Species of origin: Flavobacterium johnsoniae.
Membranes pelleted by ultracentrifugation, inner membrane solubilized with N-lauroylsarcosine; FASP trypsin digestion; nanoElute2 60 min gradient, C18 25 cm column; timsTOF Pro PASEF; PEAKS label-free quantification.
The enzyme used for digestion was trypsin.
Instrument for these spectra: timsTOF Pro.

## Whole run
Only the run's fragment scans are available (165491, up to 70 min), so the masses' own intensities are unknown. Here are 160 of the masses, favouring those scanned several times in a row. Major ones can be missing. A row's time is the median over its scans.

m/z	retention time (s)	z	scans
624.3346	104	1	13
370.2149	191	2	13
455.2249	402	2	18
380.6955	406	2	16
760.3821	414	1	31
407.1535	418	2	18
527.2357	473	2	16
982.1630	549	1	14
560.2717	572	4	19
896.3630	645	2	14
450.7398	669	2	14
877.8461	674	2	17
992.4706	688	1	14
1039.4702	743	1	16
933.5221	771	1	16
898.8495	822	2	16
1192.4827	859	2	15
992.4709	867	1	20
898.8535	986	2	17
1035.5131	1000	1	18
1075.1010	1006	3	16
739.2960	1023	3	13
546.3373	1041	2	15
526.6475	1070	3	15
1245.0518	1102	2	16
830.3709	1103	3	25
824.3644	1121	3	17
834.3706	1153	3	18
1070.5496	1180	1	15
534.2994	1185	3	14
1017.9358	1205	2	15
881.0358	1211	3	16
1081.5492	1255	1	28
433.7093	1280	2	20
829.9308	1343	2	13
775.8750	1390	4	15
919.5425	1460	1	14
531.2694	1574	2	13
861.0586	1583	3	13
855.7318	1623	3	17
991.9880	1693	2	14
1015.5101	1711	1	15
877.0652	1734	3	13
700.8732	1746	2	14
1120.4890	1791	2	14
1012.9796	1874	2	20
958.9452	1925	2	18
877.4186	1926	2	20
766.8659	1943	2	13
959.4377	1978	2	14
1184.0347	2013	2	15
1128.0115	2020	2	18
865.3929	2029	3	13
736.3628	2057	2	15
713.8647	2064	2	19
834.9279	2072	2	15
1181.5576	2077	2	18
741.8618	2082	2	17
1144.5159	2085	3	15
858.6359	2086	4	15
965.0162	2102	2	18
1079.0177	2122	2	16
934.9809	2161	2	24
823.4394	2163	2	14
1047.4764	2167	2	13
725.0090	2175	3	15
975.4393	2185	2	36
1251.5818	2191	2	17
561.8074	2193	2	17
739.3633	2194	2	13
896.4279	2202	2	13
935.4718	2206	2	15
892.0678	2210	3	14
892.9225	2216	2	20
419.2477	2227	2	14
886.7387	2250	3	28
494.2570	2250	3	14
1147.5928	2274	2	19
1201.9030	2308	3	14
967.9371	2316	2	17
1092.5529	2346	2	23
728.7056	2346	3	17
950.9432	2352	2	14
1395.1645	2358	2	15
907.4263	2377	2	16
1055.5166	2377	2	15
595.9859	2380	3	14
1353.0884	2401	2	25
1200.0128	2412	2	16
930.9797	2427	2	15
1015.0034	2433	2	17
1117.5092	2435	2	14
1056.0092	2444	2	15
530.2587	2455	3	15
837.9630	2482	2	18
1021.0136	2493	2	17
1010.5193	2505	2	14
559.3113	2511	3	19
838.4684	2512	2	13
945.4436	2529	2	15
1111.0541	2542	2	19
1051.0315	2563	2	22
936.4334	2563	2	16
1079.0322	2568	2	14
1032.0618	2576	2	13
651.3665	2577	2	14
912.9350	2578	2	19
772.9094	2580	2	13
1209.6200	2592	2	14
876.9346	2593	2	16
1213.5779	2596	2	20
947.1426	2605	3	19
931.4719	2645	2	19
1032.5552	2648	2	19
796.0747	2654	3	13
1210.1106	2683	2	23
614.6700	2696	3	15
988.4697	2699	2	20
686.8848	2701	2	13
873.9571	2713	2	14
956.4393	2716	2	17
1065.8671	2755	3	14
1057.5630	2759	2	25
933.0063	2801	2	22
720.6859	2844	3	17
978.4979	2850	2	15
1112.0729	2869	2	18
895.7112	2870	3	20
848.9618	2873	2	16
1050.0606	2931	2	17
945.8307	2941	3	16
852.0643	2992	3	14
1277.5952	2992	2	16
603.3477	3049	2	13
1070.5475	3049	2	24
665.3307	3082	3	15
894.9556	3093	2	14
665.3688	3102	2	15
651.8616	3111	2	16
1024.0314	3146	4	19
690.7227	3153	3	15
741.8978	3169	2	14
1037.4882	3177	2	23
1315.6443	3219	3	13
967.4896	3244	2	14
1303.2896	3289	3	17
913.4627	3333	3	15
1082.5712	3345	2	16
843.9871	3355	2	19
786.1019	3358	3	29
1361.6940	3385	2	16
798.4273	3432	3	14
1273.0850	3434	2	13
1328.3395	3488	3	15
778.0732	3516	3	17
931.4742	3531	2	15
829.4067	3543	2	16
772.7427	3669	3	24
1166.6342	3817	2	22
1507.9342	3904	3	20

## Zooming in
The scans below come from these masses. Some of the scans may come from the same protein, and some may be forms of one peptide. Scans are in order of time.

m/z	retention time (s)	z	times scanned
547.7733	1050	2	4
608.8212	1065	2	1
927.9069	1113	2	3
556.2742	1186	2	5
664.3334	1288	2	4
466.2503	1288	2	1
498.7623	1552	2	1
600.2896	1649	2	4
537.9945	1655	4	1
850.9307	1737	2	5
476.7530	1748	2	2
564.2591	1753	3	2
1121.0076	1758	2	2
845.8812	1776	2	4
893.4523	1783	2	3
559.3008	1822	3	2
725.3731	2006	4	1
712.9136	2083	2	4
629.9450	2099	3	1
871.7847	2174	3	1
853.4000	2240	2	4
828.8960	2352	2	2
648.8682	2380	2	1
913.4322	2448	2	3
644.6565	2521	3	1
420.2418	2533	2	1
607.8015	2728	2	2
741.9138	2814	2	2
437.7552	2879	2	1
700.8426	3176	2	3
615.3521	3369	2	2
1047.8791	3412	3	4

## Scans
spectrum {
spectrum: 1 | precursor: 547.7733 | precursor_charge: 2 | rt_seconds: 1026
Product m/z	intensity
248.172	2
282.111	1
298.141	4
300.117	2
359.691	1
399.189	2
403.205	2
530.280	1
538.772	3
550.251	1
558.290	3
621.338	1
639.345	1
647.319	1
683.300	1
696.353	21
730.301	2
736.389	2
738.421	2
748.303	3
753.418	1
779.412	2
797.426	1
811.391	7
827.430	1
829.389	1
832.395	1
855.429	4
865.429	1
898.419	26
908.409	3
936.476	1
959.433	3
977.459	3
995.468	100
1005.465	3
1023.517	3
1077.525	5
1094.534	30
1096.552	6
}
Top candidate: VPSDPTSYTK, probability 0.90
Protein: TonB-linked outer membrane protein, SusC/RagA family (SAMN05444388_103166, A0A1M5KPX7)
Marked peaks:
- 995.468: y9
- 1094.534: p
- 898.419: y8
- 696.353: y6
- 811.391: y7
- 538.772: p-H2O(2+)
- 977.459: y9-H2O
- 399.189: b4
- 550.251: PTSYT internal
- 829.389: b8-H2O

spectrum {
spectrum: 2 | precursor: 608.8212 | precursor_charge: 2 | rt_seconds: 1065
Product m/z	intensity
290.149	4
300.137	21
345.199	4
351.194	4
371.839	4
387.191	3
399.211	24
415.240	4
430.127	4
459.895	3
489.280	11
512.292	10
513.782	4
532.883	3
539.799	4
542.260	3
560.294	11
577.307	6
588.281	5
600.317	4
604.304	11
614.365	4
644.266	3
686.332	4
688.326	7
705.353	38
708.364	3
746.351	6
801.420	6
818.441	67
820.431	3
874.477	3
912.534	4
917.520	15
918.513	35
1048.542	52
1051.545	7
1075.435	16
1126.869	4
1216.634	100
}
Top candidate: PAMVITDGKER, probability 0.99
Protein: TonB-linked outer membrane protein, SusC/RagA family (SAMN05444388_103166, A0A1M5KPX7)
Marked peaks:
- 1216.634: p
- 818.441: y7
- 1048.542: y9
- 705.353: y6
- 399.211: b4
- 300.137: b3
- 917.520: y8
- 604.304: y5
- 489.280: y4
- 560.294: y10(2+)
- 512.292: b5
- 688.326: y6-NH3
- 801.420: y7-NH3
- 600.317: p-NH3(2+)
- 415.240: AMVI internal
- 387.191: ITDG internal

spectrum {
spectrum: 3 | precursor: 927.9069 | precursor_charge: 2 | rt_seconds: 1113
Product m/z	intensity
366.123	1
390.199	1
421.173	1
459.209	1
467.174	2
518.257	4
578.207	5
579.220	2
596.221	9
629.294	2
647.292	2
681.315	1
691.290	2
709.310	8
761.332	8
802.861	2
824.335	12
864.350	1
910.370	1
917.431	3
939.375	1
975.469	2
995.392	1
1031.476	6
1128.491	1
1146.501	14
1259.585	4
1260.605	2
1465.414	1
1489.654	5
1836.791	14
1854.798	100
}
Top candidate: YSDTEIDGGGVNEQNEK, probability 0.99
Protein: TonB-linked outer membrane protein, SusC/RagA family (SAMN05444388_103166, A0A1M5KPX7)
Marked peaks:
- 1854.798: p
- 1146.501: y11
- 824.335: b7
- 596.221: b5
- 709.310: b6
- 761.332: y6
- 1031.476: y10
- 578.207: b5-H2O
- 1489.654: y14
- 518.257: y4
- 1259.585: y12
- 917.431: y8
- 691.290: b6-H2O
- 802.861: y15(2+)
- 647.292: y5
- 629.294: y5-H2O
- 467.174: b4
- 995.392: b10
- 390.199: y3
- 366.123: b3
- 1128.491: y11-H2O
- 459.209: DTEI internal

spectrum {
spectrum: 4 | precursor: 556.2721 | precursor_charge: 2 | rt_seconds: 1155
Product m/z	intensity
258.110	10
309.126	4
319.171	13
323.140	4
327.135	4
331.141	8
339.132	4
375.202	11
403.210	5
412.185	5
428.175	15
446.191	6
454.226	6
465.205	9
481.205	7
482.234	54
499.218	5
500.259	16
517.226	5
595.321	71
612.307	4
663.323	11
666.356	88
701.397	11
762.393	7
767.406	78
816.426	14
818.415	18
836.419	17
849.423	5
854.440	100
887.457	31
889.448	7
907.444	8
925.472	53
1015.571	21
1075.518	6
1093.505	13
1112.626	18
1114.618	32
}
Top candidate: DAASTAIYGSR, probability 0.98
Protein: TonB-linked outer membrane protein, SusC/RagA family (SAMN05444388_103166, A0A1M5KPX7)
Marked peaks:
- 854.440: y8
- 666.356: y6
- 767.406: y7
- 595.321: y5
- 482.234: y4
- 925.472: y9
- 836.419: y8-H2O
- 428.175: b5-H2O
- 319.171: y3
- 375.202: y7-H2O(2+)
- 258.110: b3
- 465.205: y4-NH3
- 446.191: b5
- 517.226: b6
- 499.218: b6-H2O
- 327.135: b4-H2O
- 612.307: b7-H2O

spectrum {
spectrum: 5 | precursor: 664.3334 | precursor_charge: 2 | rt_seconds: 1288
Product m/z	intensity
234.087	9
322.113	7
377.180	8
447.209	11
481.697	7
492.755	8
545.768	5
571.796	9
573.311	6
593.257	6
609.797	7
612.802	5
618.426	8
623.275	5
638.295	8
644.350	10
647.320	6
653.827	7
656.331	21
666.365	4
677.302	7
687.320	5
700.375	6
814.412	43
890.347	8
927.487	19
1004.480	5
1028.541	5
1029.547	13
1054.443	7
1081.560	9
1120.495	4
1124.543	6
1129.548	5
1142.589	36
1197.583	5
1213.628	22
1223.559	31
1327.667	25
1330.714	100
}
Top candidate: NANTLNYDFKK, probability 0.99
Protein: TonB-linked outer membrane protein, SusC/RagA family (SAMN05444388_103166, A0A1M5KPX7)
Marked peaks:
- 814.412: y6
- 1142.589: y9
- 1327.667: p
- 1213.628: y10
- 927.487: y7
- 571.796: y9(2+)
- 700.375: y5
- 1028.541: y8

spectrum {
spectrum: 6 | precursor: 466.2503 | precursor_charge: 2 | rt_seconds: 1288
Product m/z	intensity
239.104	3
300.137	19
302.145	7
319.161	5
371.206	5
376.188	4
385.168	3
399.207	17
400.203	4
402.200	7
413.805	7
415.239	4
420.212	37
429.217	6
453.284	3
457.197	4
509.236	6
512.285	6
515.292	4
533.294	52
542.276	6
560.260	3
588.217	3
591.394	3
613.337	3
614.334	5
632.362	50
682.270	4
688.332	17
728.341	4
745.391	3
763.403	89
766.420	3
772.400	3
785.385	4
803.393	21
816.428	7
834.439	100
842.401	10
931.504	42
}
Compared with scan 2, this peptide measures about 285.14 Da lighter. Recurring here: scan 2's b3, b4 and b5. Shifted by that mass: scan 2's y5 to 319.161 (y3 here), y6 to 420.212 (y4 here), y7 to 533.294 (y5 here), y9 to 763.403 (y7 here).
Top candidate: PAMVITDGK, probability 0.99
Protein: TonB-linked outer membrane protein, SusC/RagA family (SAMN05444388_103166, A0A1M5KPX7)
Marked peaks:
- 834.439: y8
- 763.403: y7
- 533.294: y5
- 632.362: y6
- 420.212: y4
- 300.137: b3
- 399.207: b4
- 816.428: y8-H2O
- 402.200: y4-H2O
- 512.285: b5
- 319.161: y3
- 415.239: AMVI internal
- 785.385: b8
- 613.337: b6
- 745.391: y7-H2O

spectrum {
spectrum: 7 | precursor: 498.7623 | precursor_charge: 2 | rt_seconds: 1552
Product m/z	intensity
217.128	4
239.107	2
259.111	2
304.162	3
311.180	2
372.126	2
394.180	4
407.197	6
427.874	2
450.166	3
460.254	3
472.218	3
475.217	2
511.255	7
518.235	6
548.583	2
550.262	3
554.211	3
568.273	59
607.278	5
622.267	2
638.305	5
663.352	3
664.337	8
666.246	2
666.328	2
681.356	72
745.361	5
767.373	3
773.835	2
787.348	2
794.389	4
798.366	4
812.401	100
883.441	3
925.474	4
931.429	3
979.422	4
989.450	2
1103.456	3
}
Top candidate: AIMLGSNYK, probability 0.99
Protein: TonB-linked outer membrane protein, SusC/RagA family (SAMN05444388_103166, A0A1M5KPX7)
Marked peaks:
- 812.401: y7
- 681.356: y6
- 568.273: y5
- 664.337: y6-NH3
- 511.255: y4
- 407.197: y3-NH3
- 925.474: y8
- 794.389: y7-H2O
- 663.352: y6-H2O
- 550.262: y5-H2O

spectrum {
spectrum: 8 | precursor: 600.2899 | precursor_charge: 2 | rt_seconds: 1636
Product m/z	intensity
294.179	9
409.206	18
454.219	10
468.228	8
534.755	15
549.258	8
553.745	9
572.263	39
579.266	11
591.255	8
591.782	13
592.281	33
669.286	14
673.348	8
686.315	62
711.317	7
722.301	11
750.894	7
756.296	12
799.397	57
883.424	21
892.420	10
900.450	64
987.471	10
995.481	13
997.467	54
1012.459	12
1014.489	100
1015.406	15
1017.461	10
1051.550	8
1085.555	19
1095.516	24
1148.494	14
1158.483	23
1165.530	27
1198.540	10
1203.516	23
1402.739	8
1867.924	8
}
Compared with scan 5, the neutral mass is about 128.09 Da lighter. Moved by the same mass: scan 5's y6 to 686.315 (y5 here), y7 to 799.397 (y6 here), y8 to 900.450 (y7 here), y9 to 1014.489 (y8 here).
Top candidate: NANTLNYDFK, probability 0.99
Protein: TonB-linked outer membrane protein, SusC/RagA family (SAMN05444388_103166, A0A1M5KPX7)
Marked peaks:
- 1014.489: y8
- 900.450: y7
- 686.315: y5
- 799.397: y6
- 997.467: y8-NH3
- 572.263: y4
- 883.424: y7-NH3
- 409.206: y3
- 534.755: y9-NH3(2+)
- 669.286: y5-NH3
- 591.782: p-NH3(2+)
- 294.179: y2

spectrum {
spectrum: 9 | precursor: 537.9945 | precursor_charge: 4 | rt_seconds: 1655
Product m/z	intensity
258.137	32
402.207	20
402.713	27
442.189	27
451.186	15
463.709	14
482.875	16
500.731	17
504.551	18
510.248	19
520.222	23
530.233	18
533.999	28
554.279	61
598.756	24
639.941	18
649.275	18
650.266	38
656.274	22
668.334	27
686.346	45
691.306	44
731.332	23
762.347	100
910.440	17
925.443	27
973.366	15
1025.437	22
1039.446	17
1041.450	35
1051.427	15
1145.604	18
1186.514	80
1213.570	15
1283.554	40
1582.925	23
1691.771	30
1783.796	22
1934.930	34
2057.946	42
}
Top candidate: GGTDKLNYNFNYAHYDEK, probability 0.90
Protein: TonB-linked outer membrane protein, SusC/RagA family (SAMN05444388_103166, A0A1M5KPX7)
Marked peaks:
- 762.347: y6
- 1186.514: y9
- 686.346: b7
- 691.306: y5
- 442.189: b5-NH3
- 668.334: b7-H2O
- 520.222: y8(2+)
- 1039.446: y8

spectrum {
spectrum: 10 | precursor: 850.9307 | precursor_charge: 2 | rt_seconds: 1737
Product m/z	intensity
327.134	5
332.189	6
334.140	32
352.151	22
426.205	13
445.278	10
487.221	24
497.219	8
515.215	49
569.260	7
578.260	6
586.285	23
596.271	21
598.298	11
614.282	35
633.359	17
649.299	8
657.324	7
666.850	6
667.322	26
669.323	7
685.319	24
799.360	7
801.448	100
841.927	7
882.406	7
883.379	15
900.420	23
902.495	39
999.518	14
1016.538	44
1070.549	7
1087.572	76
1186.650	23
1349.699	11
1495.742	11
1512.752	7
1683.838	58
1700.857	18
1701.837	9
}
Top candidate: STYYVANTPASTLQGK, probability 0.99
Protein: TonB-linked outer membrane protein, SusC/RagA family (SAMN05444388_103166, A0A1M5KPX7)
Marked peaks:
- 801.448: y8
- 1087.572: y11
- 515.215: b4
- 1016.538: y10
- 902.495: y9
- 614.282: b5
- 334.140: b3-H2O
- 685.319: b6
- 487.221: a4
- 586.285: a5
- 1186.650: y12
- 900.420: b8
- 352.151: b3
- 596.271: b5-H2O
- 1700.857: p
- 633.359: y6
- 883.379: b8-NH3
- 999.518: y10-NH3
- 426.205: YYV internal
- 1349.699: y13
- 1495.742: y14-NH3
- 445.278: y4
- 841.927: p-H2O(2+)
- 799.360: b7
- 657.324: a6
- 1512.752: y14
- 882.406: b8-H2O
- 1070.549: y11-NH3
- 666.850: y13-NH3(2+)
- 332.189: y3
- 327.134: YY internal

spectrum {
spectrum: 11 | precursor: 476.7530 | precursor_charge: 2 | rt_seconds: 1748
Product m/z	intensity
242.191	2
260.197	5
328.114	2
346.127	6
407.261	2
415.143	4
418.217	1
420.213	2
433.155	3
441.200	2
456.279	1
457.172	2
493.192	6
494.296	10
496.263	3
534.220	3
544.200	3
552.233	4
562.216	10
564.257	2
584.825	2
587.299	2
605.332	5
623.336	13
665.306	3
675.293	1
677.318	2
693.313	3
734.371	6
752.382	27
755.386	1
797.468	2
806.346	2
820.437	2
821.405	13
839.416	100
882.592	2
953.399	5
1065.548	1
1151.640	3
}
Top candidate: ISEESFLK, probability 0.99
Protein: TonB-linked outer membrane protein, SusC/RagA family (SAMN05444388_103166, A0A1M5KPX7)
Marked peaks:
- 839.416: y7
- 752.382: y6
- 623.336: y5
- 821.405: y7-H2O
- 494.296: y4
- 734.371: y6-H2O
- 493.192: EESF internal
- 346.127: SEE internal
- 260.197: y2
- 605.332: y5-H2O
- 433.155: SEES internal
- 693.313: b6
- 420.213: y7(2+)
- 328.114: SEE-H2O internal
- 407.261: y3
- 441.200: b4-H2O
- 675.293: b6-H2O

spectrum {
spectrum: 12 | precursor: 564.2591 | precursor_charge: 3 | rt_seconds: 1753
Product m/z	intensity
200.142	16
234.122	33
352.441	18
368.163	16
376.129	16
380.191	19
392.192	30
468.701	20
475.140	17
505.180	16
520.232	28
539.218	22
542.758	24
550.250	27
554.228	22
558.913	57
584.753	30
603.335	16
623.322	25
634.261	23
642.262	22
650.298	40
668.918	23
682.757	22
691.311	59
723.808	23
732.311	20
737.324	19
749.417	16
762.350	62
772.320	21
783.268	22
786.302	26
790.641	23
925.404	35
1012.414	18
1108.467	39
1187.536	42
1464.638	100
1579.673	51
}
Compared with scan 9, this peptide measures about 458.19 Da lighter. The peaks in common include scan 9's y5, y6 and y8(2+).
Top candidate: LNYNFNYAHYDEK, probability 0.90
Protein: TonB-linked outer membrane protein, SusC/RagA family (SAMN05444388_103166, A0A1M5KPX7)
Marked peaks:
- 762.350: y6
- 691.311: y5
- 925.404: y7
- 584.753: y9-H2O(2+)
- 520.232: y8(2+)
- 723.808: y11-NH3(2+)
- 732.311: y11(2+)
- 200.142: a2

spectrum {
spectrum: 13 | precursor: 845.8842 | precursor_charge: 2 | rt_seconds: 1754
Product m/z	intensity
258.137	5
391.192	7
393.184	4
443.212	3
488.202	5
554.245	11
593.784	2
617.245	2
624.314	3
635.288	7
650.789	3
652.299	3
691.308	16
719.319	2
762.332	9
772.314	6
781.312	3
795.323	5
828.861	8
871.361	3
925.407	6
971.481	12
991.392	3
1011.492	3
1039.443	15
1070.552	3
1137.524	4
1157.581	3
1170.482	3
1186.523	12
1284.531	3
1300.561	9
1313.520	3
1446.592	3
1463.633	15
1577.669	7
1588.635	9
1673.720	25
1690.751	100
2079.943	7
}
The same neutral mass as scan 12, in a different charge state and at about the same time. The peaks in common include scan 12's y5, y6 and y7.
Top candidate: LNYNFNYAHYDEK, probability 0.99
Protein: TonB-linked outer membrane protein, SusC/RagA family (SAMN05444388_103166, A0A1M5KPX7)
Marked peaks:
- 1690.751: p
- 691.308: y5
- 1039.443: y8
- 1463.633: y11
- 1186.523: y9
- 554.245: y4
- 762.332: y6
- 1300.561: b10
- 1577.669: y12
- 391.192: b3
- 635.288: b5-NH3
- 925.407: y7
- 1137.524: b9
- 624.314: a5
- 1446.592: y11-NH3
- 650.789: b10(2+)
- 652.299: b5

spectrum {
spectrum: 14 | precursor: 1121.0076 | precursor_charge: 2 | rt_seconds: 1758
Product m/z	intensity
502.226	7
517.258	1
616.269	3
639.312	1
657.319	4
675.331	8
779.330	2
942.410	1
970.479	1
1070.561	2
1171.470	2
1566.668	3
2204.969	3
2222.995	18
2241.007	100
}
Top candidate: SLTSQGTPQAVDNYYNPDDR, probability 0.90
Protein: TonB-linked outer membrane protein, SusC/RagA family (SAMN05444388_103166, A0A1M5KPX7)
Marked peaks:
- 2241.007: p
- 675.331: b7
- 502.226: y4
- 657.319: b7-H2O
- 616.269: y5
- 1566.668: y13
- 779.330: y6
- 1070.561: b11
- 1171.470: y9
- 517.258: b5
- 942.410: y7

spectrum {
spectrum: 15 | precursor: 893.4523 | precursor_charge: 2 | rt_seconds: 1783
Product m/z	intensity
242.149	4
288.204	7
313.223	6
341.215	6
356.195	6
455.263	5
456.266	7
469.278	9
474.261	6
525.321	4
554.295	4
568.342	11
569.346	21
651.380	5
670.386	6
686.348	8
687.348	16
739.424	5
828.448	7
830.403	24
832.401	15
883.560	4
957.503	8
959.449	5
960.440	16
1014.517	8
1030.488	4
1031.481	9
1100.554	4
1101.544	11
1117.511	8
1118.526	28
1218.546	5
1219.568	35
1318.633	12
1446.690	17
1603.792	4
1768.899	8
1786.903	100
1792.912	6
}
Top candidate: IAGVQVTSAEGSPDADIR, probability 0.99
Protein: TonB-linked outer membrane protein, SusC/RagA family (SAMN05444388_103166, A0A1M5KPX7)
Marked peaks:
- 830.403: y8
- 568.342: b6
- 469.278: b5
- 1117.511: y11
- 686.348: y6
- 288.204: y2
- 341.215: b4
- 313.223: a4
- 474.261: y4
- 356.195: AGVQ internal
- 1218.546: y12
- 959.449: y9
- 651.380: b7-H2O
- 242.149: b3
- 1030.488: y10
- 1100.554: b12

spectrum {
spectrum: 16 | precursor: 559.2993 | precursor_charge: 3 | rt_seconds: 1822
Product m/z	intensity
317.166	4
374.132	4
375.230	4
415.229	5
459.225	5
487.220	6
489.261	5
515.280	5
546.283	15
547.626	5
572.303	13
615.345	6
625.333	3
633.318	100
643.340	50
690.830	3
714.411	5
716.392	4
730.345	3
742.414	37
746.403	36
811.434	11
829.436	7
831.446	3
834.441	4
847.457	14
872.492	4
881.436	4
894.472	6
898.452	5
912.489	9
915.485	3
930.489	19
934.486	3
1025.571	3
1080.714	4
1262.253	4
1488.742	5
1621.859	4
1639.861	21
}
Top candidate: KGDLTGAVSTISGNDLK, probability 0.99
Protein: TonB-linked outer membrane protein, SusC/RagA family (SAMN05444388_103166, A0A1M5KPX7)
Marked peaks:
- 633.318: y6
- 643.340: b7
- 742.414: b8
- 746.403: y7
- 930.489: b10
- 546.283: y5
- 847.457: y8
- 572.303: b6
- 811.434: b9-H2O
- 912.489: b10-H2O
- 829.436: b9
- 615.345: a7
- 459.225: y9-NH3(2+)
- 714.411: a8
- 415.229: b9(2+)
- 489.261: y4
- 515.280: b5
- 374.132: SGND internal
- 375.230: y3
- 317.166: y6(2+)
- 1025.571: b11-H2O
- 934.486: y9
- 625.333: b7-H2O

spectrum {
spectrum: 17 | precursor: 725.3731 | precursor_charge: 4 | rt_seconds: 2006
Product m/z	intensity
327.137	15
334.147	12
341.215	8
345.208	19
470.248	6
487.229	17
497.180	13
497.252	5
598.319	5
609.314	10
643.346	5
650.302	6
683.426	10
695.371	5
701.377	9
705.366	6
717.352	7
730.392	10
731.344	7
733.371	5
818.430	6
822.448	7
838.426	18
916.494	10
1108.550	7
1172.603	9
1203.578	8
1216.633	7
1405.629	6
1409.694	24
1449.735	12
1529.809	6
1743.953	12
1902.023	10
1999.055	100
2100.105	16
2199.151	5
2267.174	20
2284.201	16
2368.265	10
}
Relative to scan 10, the neutral mass is about 1197.62 Da heavier. Moved by the same mass: that scan's y3 to 1529.809 (y14 here), y8 to 1999.055 (y19 here), y9 to 2100.105 (y20 here).
Top candidate: STYYVANTPASTLQGKPAMVITDGKER, probability 0.90
Protein: TonB-linked outer membrane protein, SusC/RagA family (SAMN05444388_103166, A0A1M5KPX7)
Marked peaks:
- 1999.055: y19
- 2267.174: y22-H2O
- 2100.105: y20
- 1743.953: y16
- 1449.735: p(2+)
- 1902.023: y18
- 701.377: y13(2+)
- 1216.633: y11
- 818.430: y7
- 1529.809: y14
- 598.319: PASTLQ internal

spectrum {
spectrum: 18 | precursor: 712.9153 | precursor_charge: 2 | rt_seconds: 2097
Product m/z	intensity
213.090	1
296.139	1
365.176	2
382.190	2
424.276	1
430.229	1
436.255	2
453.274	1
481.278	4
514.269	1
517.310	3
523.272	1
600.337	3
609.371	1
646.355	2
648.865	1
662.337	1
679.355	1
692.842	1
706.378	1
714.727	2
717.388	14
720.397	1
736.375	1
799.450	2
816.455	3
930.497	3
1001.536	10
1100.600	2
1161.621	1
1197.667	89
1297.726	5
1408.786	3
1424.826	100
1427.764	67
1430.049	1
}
Top candidate: KVPVANVAEALTGR, probability 0.99
Protein: TonB-linked outer membrane protein, SusC/RagA family (SAMN05444388_103166, A0A1M5KPX7)
Marked peaks:
- 1424.826: p
- 1197.667: y12
- 717.388: y7
- 1001.536: y10
- 481.278: b10-H2O(2+)
- 816.455: y8
- 930.497: y9
- 517.310: y5
- 1100.600: y11
- 646.355: y6
- 648.865: y13(2+)
- 609.371: b6

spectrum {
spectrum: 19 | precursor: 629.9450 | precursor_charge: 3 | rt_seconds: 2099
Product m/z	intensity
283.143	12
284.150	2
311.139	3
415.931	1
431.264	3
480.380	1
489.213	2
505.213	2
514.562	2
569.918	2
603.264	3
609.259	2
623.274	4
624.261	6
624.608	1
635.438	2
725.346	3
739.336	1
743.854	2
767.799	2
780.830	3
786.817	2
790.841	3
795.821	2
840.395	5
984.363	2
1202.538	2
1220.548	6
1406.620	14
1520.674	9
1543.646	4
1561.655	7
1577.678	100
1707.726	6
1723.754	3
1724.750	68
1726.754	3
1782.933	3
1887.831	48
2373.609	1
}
Top candidate: YFGNWQDHDMYNGLK, probability 0.99
Protein: TonB-linked outer membrane protein, SusC/RagA family (SAMN05444388_103166, A0A1M5KPX7)
Marked peaks:
- 1577.678: y13
- 1724.750: y14
- 1406.620: y11
- 283.143: a2
- 1520.674: y12
- 1220.548: y10
- 624.261: p-NH3(3+)
- 1707.726: y14-NH3
- 840.395: y7
- 780.830: y13-NH3(2+)
- 311.139: b2
- 431.264: y4
- 1202.538: y10-H2O

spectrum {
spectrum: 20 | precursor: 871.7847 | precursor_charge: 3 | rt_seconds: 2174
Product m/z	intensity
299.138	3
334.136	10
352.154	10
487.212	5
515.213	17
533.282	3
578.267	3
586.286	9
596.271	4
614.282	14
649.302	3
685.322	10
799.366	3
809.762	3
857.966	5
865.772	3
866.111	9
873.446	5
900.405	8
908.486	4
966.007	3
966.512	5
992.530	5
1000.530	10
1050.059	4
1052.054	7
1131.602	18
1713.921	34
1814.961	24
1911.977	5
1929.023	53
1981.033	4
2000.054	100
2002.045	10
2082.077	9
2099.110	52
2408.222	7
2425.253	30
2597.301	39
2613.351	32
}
Relative to scan 10, this peptide measures about 912.49 Da heavier. Recurring here: scan 10's b3, b4, b5, b6, b7 and b8. Shifted by that mass: scan 10's y8 to 1713.921 (y17 here), y9 to 1814.961 (y18 here), y10 to 1929.023 (y19 here), y11 to 2000.054 (y20 here), y12 to 2099.110 (y21 here).
Top candidate: STYYVANTPASTLQGKPAMVITDGK, probability 0.90
Protein: TonB-linked outer membrane protein, SusC/RagA family (SAMN05444388_103166, A0A1M5KPX7)
Marked peaks:
- 2000.054: y20
- 1929.023: y19
- 2099.110: y21
- 1713.921: y17
- 2425.253: y23
- 1814.961: y18
- 1131.602: y22(2+)
- 515.213: b4
- 614.282: b5
- 334.136: b3-H2O
- 685.322: b6
- 1000.530: y20(2+)
- 352.154: b3
- 866.111: p-NH3(3+)
- 2082.077: y21-NH3
- 586.286: a5
- 900.405: b8
- 2408.222: y23-NH3
- 1911.977: y19-NH3
- 1050.059: y21(2+)
- 596.271: b5-H2O
- 799.366: b7
- 865.772: p-H2O(3+)

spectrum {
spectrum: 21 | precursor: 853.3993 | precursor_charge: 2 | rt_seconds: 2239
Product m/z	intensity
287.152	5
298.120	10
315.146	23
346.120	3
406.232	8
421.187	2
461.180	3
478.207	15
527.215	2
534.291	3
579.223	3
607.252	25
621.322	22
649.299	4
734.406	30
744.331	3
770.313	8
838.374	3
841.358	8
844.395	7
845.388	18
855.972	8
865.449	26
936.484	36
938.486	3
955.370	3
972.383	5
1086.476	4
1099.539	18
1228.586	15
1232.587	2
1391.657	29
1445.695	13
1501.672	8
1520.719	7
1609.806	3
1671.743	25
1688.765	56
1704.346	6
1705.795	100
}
Top candidate: WQYEYAMLSQTGTK, probability 0.99
Protein: TonB-linked outer membrane protein, SusC/RagA family (SAMN05444388_103166, A0A1M5KPX7)
Marked peaks:
- 1705.795: p
- 936.484: y9
- 734.406: y7
- 1391.657: y12
- 865.449: y8
- 607.252: b4
- 315.146: b2
- 621.322: y6
- 1099.539: y10
- 478.207: b3
- 1228.586: y11
- 298.120: b2-NH3
- 406.232: y4
- 770.313: b5
- 841.358: b6
- 844.395: p-H2O(2+)
- 972.383: b7
- 287.152: a2
- 461.180: b3-NH3
- 955.370: b7-NH3
- 534.291: y5
- 527.215: YEYA internal

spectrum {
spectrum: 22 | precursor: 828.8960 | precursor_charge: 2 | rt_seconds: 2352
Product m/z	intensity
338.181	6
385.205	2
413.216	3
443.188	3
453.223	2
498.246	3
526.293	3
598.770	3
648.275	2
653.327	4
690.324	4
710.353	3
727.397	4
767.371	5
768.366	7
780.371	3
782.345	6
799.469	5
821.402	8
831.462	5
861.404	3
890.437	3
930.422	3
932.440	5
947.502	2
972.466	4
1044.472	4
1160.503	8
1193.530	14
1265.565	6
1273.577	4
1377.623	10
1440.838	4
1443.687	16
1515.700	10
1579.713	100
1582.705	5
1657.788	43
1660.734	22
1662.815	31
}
Top candidate: VDLGLDNYNSLDYR, probability 0.90
Protein: TonB-linked outer membrane protein, SusC/RagA family (SAMN05444388_103166, A0A1M5KPX7)
Marked peaks:
- 338.181: y2
- 767.371: y6
- 653.327: y5
- 1044.472: y8
- 890.437: b8
- 930.422: y7
- 385.205: b4

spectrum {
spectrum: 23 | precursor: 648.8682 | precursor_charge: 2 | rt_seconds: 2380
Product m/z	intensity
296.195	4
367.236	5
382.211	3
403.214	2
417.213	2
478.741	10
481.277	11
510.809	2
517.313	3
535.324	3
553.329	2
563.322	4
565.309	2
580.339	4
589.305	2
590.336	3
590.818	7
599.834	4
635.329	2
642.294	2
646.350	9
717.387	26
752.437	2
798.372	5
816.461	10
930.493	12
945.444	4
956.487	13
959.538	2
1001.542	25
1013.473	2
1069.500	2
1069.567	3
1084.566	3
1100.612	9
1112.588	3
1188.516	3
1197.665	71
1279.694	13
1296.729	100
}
Relative to scan 18, the neutral mass is about 128.09 Da lighter. The peaks in common include that scan's y5, y6, y7, y8, y9, y10, y11 and y12. Shifted by that mass: scan 18's b6 to 481.277 (b5 here).
Top candidate: VPVANVAEALTGR, probability 0.99
Protein: TonB-linked outer membrane protein, SusC/RagA family (SAMN05444388_103166, A0A1M5KPX7)
Marked peaks:
- 1296.729: p
- 1197.665: y12
- 717.387: y7
- 1001.542: y10
- 930.493: y9
- 481.277: b5
- 816.461: y8
- 646.350: y6
- 1100.612: y11
- 590.818: y12-NH3(2+)
- 367.236: b4
- 580.339: b6
- 296.195: b3
- 563.322: b6-NH3
- 382.211: PVAN internal
- 590.336: y12-H2O(2+)
- 517.313: y5

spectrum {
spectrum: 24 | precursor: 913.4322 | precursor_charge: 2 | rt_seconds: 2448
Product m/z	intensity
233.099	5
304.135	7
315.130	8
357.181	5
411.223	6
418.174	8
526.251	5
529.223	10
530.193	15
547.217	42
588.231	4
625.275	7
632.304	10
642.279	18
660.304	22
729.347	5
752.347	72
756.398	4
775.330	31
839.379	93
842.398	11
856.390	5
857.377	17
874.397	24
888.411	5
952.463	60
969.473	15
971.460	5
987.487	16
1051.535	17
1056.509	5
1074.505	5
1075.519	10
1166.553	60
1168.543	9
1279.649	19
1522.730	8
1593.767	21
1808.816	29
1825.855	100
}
Top candidate: TMANEIDVLSPEDYTK, probability 0.99
Protein: TonB-linked outer membrane protein, SusC/RagA family (SAMN05444388_103166, A0A1M5KPX7)
Marked peaks:
- 1825.855: p
- 839.379: y7
- 752.347: y6
- 952.463: y8
- 1166.553: y10
- 547.217: b5
- 775.330: b7
- 874.397: b8
- 660.304: b6
- 1593.767: y14
- 1279.649: y11
- 857.377: b8-NH3
- 1051.535: y9
- 987.487: b9
- 969.473: b9-H2O
- 530.193: b5-NH3
- 632.304: a6
- 418.174: b4
- 315.130: ANE internal
- 1522.730: y13
- 304.135: b3
- 411.223: y3
- 1056.509: b10-H2O
- 526.251: y4
- 233.099: b2
- 856.390: b8-H2O
- 1074.505: b10

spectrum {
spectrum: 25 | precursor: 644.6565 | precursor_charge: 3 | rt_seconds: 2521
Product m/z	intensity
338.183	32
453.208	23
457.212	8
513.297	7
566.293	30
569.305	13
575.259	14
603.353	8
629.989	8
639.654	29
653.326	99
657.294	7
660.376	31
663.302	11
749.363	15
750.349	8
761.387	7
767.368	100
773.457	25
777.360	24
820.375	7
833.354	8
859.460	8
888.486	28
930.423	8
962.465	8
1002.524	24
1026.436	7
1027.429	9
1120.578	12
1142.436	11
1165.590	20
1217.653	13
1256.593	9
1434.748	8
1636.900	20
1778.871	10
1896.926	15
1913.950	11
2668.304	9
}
Relative to scan 22, this peptide measures about 275.17 Da heavier. Recurring here: scan 22's y2, y5, y6 and y7. Shifted by that mass: that scan's b4 to 660.376 (b6 here), b8 to 1165.590 (b10 here).
Top candidate: FKVDLGLDNYNSLDYR, probability 0.99
Protein: TonB-linked outer membrane protein, SusC/RagA family (SAMN05444388_103166, A0A1M5KPX7)
Marked peaks:
- 767.368: y6
- 653.326: y5
- 338.183: y2
- 660.376: b6
- 566.293: y4
- 888.486: b8
- 773.457: b7
- 1002.524: b9
- 453.208: y3
- 1165.590: b10
- 749.363: y6-H2O
- 457.212: y7-NH3(2+)
- 930.423: y7
- 750.349: y6-NH3
- 603.353: b5
- 820.375: y14-NH3(2+)

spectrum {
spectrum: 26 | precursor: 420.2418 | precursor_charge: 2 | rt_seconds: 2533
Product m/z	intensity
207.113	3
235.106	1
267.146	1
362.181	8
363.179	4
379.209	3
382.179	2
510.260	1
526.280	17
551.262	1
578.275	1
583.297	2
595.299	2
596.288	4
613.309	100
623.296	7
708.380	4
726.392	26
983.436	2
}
Top candidate: LLSFFGR, probability 0.99
Protein: TonB-linked outer membrane protein, SusC/RagA family (SAMN05444388_103166, A0A1M5KPX7)
Marked peaks:
- 613.309: y5
- 726.392: y6
- 526.280: y4
- 362.181: y3-NH3
- 596.288: y5-NH3
- 708.380: y6-H2O
- 379.209: y3
- 207.113: SF-CO internal
- 595.299: y5-H2O
- 382.179: SFF internal
- 235.106: SF internal

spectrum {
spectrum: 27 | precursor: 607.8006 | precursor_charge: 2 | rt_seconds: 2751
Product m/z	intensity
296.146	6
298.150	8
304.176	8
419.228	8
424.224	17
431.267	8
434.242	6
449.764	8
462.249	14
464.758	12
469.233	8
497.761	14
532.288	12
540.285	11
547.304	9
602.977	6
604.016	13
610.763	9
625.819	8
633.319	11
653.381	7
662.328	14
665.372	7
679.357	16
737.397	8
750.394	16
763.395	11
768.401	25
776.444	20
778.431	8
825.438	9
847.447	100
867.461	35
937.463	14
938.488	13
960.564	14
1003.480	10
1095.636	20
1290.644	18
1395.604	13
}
Top candidate: GYFPAFAAGWK, probability 0.99
Protein: TonB-linked outer membrane protein, SusC/RagA family (SAMN05444388_103166, A0A1M5KPX7)
Marked peaks:
- 847.447: y8
- 424.224: y8(2+)
- 679.357: y6
- 750.394: y7
- 662.328: y6-NH3
- 497.761: y9(2+)
- 532.288: y5

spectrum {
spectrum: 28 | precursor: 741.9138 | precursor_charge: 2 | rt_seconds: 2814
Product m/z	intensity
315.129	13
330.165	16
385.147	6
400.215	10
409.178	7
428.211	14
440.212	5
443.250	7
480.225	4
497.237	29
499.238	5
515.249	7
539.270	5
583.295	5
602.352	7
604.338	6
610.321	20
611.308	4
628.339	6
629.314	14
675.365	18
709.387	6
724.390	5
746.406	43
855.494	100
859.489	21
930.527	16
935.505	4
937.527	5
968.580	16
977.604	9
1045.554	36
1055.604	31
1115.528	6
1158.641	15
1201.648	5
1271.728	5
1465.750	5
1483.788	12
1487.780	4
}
Top candidate: DAAGLSLPGVNVLEK, probability 0.90
Protein: TonB-linked outer membrane protein, SusC/RagA family (SAMN05444388_103166, A0A1M5KPX7)
Marked peaks:
- 855.494: y8
- 1055.604: y10
- 497.237: b6-H2O
- 610.321: b7-H2O
- 968.580: y9
- 428.211: b5
- 315.129: b4
- 602.352: y5
- 515.249: b6
- 628.339: b7

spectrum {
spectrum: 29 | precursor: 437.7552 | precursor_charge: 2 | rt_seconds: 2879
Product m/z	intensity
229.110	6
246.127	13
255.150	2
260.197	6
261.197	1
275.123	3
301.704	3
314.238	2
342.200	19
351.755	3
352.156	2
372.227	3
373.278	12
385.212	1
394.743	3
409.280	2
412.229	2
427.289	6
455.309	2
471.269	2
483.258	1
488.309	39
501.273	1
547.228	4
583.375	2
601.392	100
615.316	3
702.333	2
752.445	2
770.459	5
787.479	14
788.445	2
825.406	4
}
Top candidate: SWIDLLK, probability 0.99
Protein: TonB-linked outer membrane protein, SusC/RagA family (SAMN05444388_103166, A0A1M5KPX7)
Marked peaks:
- 601.392: y5
- 488.309: y4
- 342.200: IDL internal
- 787.479: y6
- 246.127: a2
- 373.278: y3
- 260.197: y2
- 615.316: b5
- 583.375: y5-H2O

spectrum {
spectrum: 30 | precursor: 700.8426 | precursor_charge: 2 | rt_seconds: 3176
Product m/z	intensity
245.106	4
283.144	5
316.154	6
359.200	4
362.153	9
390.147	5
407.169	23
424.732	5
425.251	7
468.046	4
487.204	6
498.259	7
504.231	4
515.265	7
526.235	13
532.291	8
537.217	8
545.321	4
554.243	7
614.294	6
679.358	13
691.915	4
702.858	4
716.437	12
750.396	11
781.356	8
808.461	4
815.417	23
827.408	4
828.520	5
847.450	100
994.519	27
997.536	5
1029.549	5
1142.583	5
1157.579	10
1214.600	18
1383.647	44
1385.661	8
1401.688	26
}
Against scan 27, this peptide measures about 186.08 Da heavier. The peaks in common include that scan's y5, y6, y7 and y8.
Top candidate: WGYFPAFAAGWK, probability 0.99
Protein: TonB-linked outer membrane protein, SusC/RagA family (SAMN05444388_103166, A0A1M5KPX7)
Marked peaks:
- 847.450: y8
- 994.519: y9
- 407.169: b3
- 1214.600: y11
- 679.358: y6
- 750.396: y7
- 1157.579: y10
- 532.291: y5
- 554.243: b4
- 515.265: y5-NH3

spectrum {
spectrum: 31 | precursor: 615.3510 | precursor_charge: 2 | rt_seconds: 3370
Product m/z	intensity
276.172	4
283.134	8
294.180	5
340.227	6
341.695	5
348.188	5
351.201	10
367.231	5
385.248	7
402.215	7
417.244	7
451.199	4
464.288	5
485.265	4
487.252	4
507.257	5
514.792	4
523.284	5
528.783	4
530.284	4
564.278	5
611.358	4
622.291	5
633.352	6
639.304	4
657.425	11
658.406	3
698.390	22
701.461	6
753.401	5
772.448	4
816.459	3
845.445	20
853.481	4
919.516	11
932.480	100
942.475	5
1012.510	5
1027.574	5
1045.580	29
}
Top candidate: AILSFSFIGFK, probability 0.99
Protein: TonB-linked outer membrane protein, SusC/RagA family (SAMN05444388_103166, A0A1M5KPX7)
Marked peaks:
- 932.480: y8
- 1045.580: y9
- 698.390: y6
- 845.445: y7
- 351.201: y3
- 385.248: b4
- 523.284: y9(2+)
- 1027.574: y9-H2O
- 464.288: y4
- 367.231: b4-H2O
- 294.180: y2
- 611.358: y5
- 276.172: y2-H2O

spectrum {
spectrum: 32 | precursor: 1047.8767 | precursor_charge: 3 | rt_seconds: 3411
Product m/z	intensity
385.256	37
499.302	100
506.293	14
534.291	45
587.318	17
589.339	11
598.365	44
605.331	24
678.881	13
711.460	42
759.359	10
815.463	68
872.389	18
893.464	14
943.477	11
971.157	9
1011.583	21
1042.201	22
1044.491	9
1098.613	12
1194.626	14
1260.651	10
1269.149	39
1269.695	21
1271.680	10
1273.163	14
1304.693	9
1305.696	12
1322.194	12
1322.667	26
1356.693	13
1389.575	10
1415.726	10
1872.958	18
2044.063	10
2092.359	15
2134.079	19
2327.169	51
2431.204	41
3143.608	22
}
Top candidate: TIVGYAPIPVSGLTSDDVSGDGTDILVNPLR, probability 0.90
Protein: TonB-linked outer membrane protein, SusC/RagA family (SAMN05444388_103166, A0A1M5KPX7)
Marked peaks:
- 499.302: y4
- 815.463: b8
- 2327.169: y23
- 534.291: b5
- 598.365: y5
- 711.460: y6
- 2431.204: b25
- 1269.149: y25(2+)
- 385.256: y3
- 605.331: b6
- 1042.201: p-NH3(3+)
- 1011.583: b10
- 1269.695: y12
- 1872.958: b19
- 587.318: b6-H2O
- 506.293: a5
- 1194.626: y11-H2O
- 1356.693: y13
- 1098.613: b11
- 943.477: y28(3+)
- 1260.651: y25-NH3(2+)
- 1304.693: y26(2+)

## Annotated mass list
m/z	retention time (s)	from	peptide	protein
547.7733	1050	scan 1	VPSDPTSYTK	TonB-linked outer membrane protein, SusC/RagA family (A0A1M5KPX7)
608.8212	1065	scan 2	PAMVITDGKER	TonB-linked outer membrane protein, SusC/RagA family (A0A1M5KPX7)
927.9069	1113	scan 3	YSDTEIDGGGVNEQNEK	TonB-linked outer membrane protein, SusC/RagA family (A0A1M5KPX7)
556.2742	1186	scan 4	DAASTAIYGSR	TonB-linked outer membrane protein, SusC/RagA family (A0A1M5KPX7)
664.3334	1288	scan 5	NANTLNYDFKK	TonB-linked outer membrane protein, SusC/RagA family (A0A1M5KPX7)
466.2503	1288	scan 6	PAMVITDGK	TonB-linked outer membrane protein, SusC/RagA family (A0A1M5KPX7)
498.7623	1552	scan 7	AIMLGSNYK	TonB-linked outer membrane protein, SusC/RagA family (A0A1M5KPX7)
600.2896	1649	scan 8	NANTLNYDFK	TonB-linked outer membrane protein, SusC/RagA family (A0A1M5KPX7)
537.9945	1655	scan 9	GGTDKLNYNFNYAHYDEK	TonB-linked outer membrane protein, SusC/RagA family (A0A1M5KPX7)
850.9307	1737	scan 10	STYYVANTPASTLQGK	TonB-linked outer membrane protein, SusC/RagA family (A0A1M5KPX7)
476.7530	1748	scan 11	ISEESFLK	TonB-linked outer membrane protein, SusC/RagA family (A0A1M5KPX7)
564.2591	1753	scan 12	LNYNFNYAHYDEK	TonB-linked outer membrane protein, SusC/RagA family (A0A1M5KPX7)
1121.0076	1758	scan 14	SLTSQGTPQAVDNYYNPDDR	TonB-linked outer membrane protein, SusC/RagA family (A0A1M5KPX7)
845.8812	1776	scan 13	LNYNFNYAHYDEK	TonB-linked outer membrane protein, SusC/RagA family (A0A1M5KPX7)
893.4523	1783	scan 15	IAGVQVTSAEGSPDADIR	TonB-linked outer membrane protein, SusC/RagA family (A0A1M5KPX7)
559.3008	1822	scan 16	KGDLTGAVSTISGNDLK	TonB-linked outer membrane protein, SusC/RagA family (A0A1M5KPX7)
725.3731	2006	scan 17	STYYVANTPASTLQGKPAMVITDGKER	TonB-linked outer membrane protein, SusC/RagA family (A0A1M5KPX7)
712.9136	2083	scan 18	KVPVANVAEALTGR	TonB-linked outer membrane protein, SusC/RagA family (A0A1M5KPX7)
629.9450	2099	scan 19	YFGNWQDHDMYNGLK	TonB-linked outer membrane protein, SusC/RagA family (A0A1M5KPX7)
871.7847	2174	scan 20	STYYVANTPASTLQGKPAMVITDGK	TonB-linked outer membrane protein, SusC/RagA family (A0A1M5KPX7)
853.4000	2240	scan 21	WQYEYAMLSQTGTK	TonB-linked outer membrane protein, SusC/RagA family (A0A1M5KPX7)
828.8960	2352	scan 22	VDLGLDNYNSLDYR	TonB-linked outer membrane protein, SusC/RagA family (A0A1M5KPX7)
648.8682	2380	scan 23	VPVANVAEALTGR	TonB-linked outer membrane protein, SusC/RagA family (A0A1M5KPX7)
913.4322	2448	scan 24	TMANEIDVLSPEDYTK	TonB-linked outer membrane protein, SusC/RagA family (A0A1M5KPX7)
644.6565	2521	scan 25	FKVDLGLDNYNSLDYR	TonB-linked outer membrane protein, SusC/RagA family (A0A1M5KPX7)
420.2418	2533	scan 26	LLSFFGR	TonB-linked outer membrane protein, SusC/RagA family (A0A1M5KPX7)
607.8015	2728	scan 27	GYFPAFAAGWK	TonB-linked outer membrane protein, SusC/RagA family (A0A1M5KPX7)
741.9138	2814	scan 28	DAAGLSLPGVNVLEK	TonB-linked outer membrane protein, SusC/RagA family (A0A1M5KPX7)
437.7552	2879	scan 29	SWIDLLK	TonB-linked outer membrane protein, SusC/RagA family (A0A1M5KPX7)
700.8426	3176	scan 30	WGYFPAFAAGWK	TonB-linked outer membrane protein, SusC/RagA family (A0A1M5KPX7)
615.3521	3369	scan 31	AILSFSFIGFK	TonB-linked outer membrane protein, SusC/RagA family (A0A1M5KPX7)
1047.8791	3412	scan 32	TIVGYAPIPVSGLTSDDVSGDGTDILVNPLR	TonB-linked outer membrane protein, SusC/RagA family (A0A1M5KPX7)

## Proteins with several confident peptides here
- Scans 1, 2, 3, 4, 5, 6, 7, 8, 9, 10, 11, 12, 13, 14, 15, 16, 17, 18, 19, 20, 21, 22, 23, 24, 25, 26, 27, 28, 29, 30, 31 and 32: 31 peptides of TonB-linked outer membrane protein, SusC/RagA family (SAMN05444388_103166, A0A1M5KPX7). These scans cover residues 42-56, 79-89, 125-173, 216-226, 256-310, 334-360, 384-400, 409-439, 469-484, 489-515, 519-529, 571-597, 626-645 and 648-654 of its 1080 residues.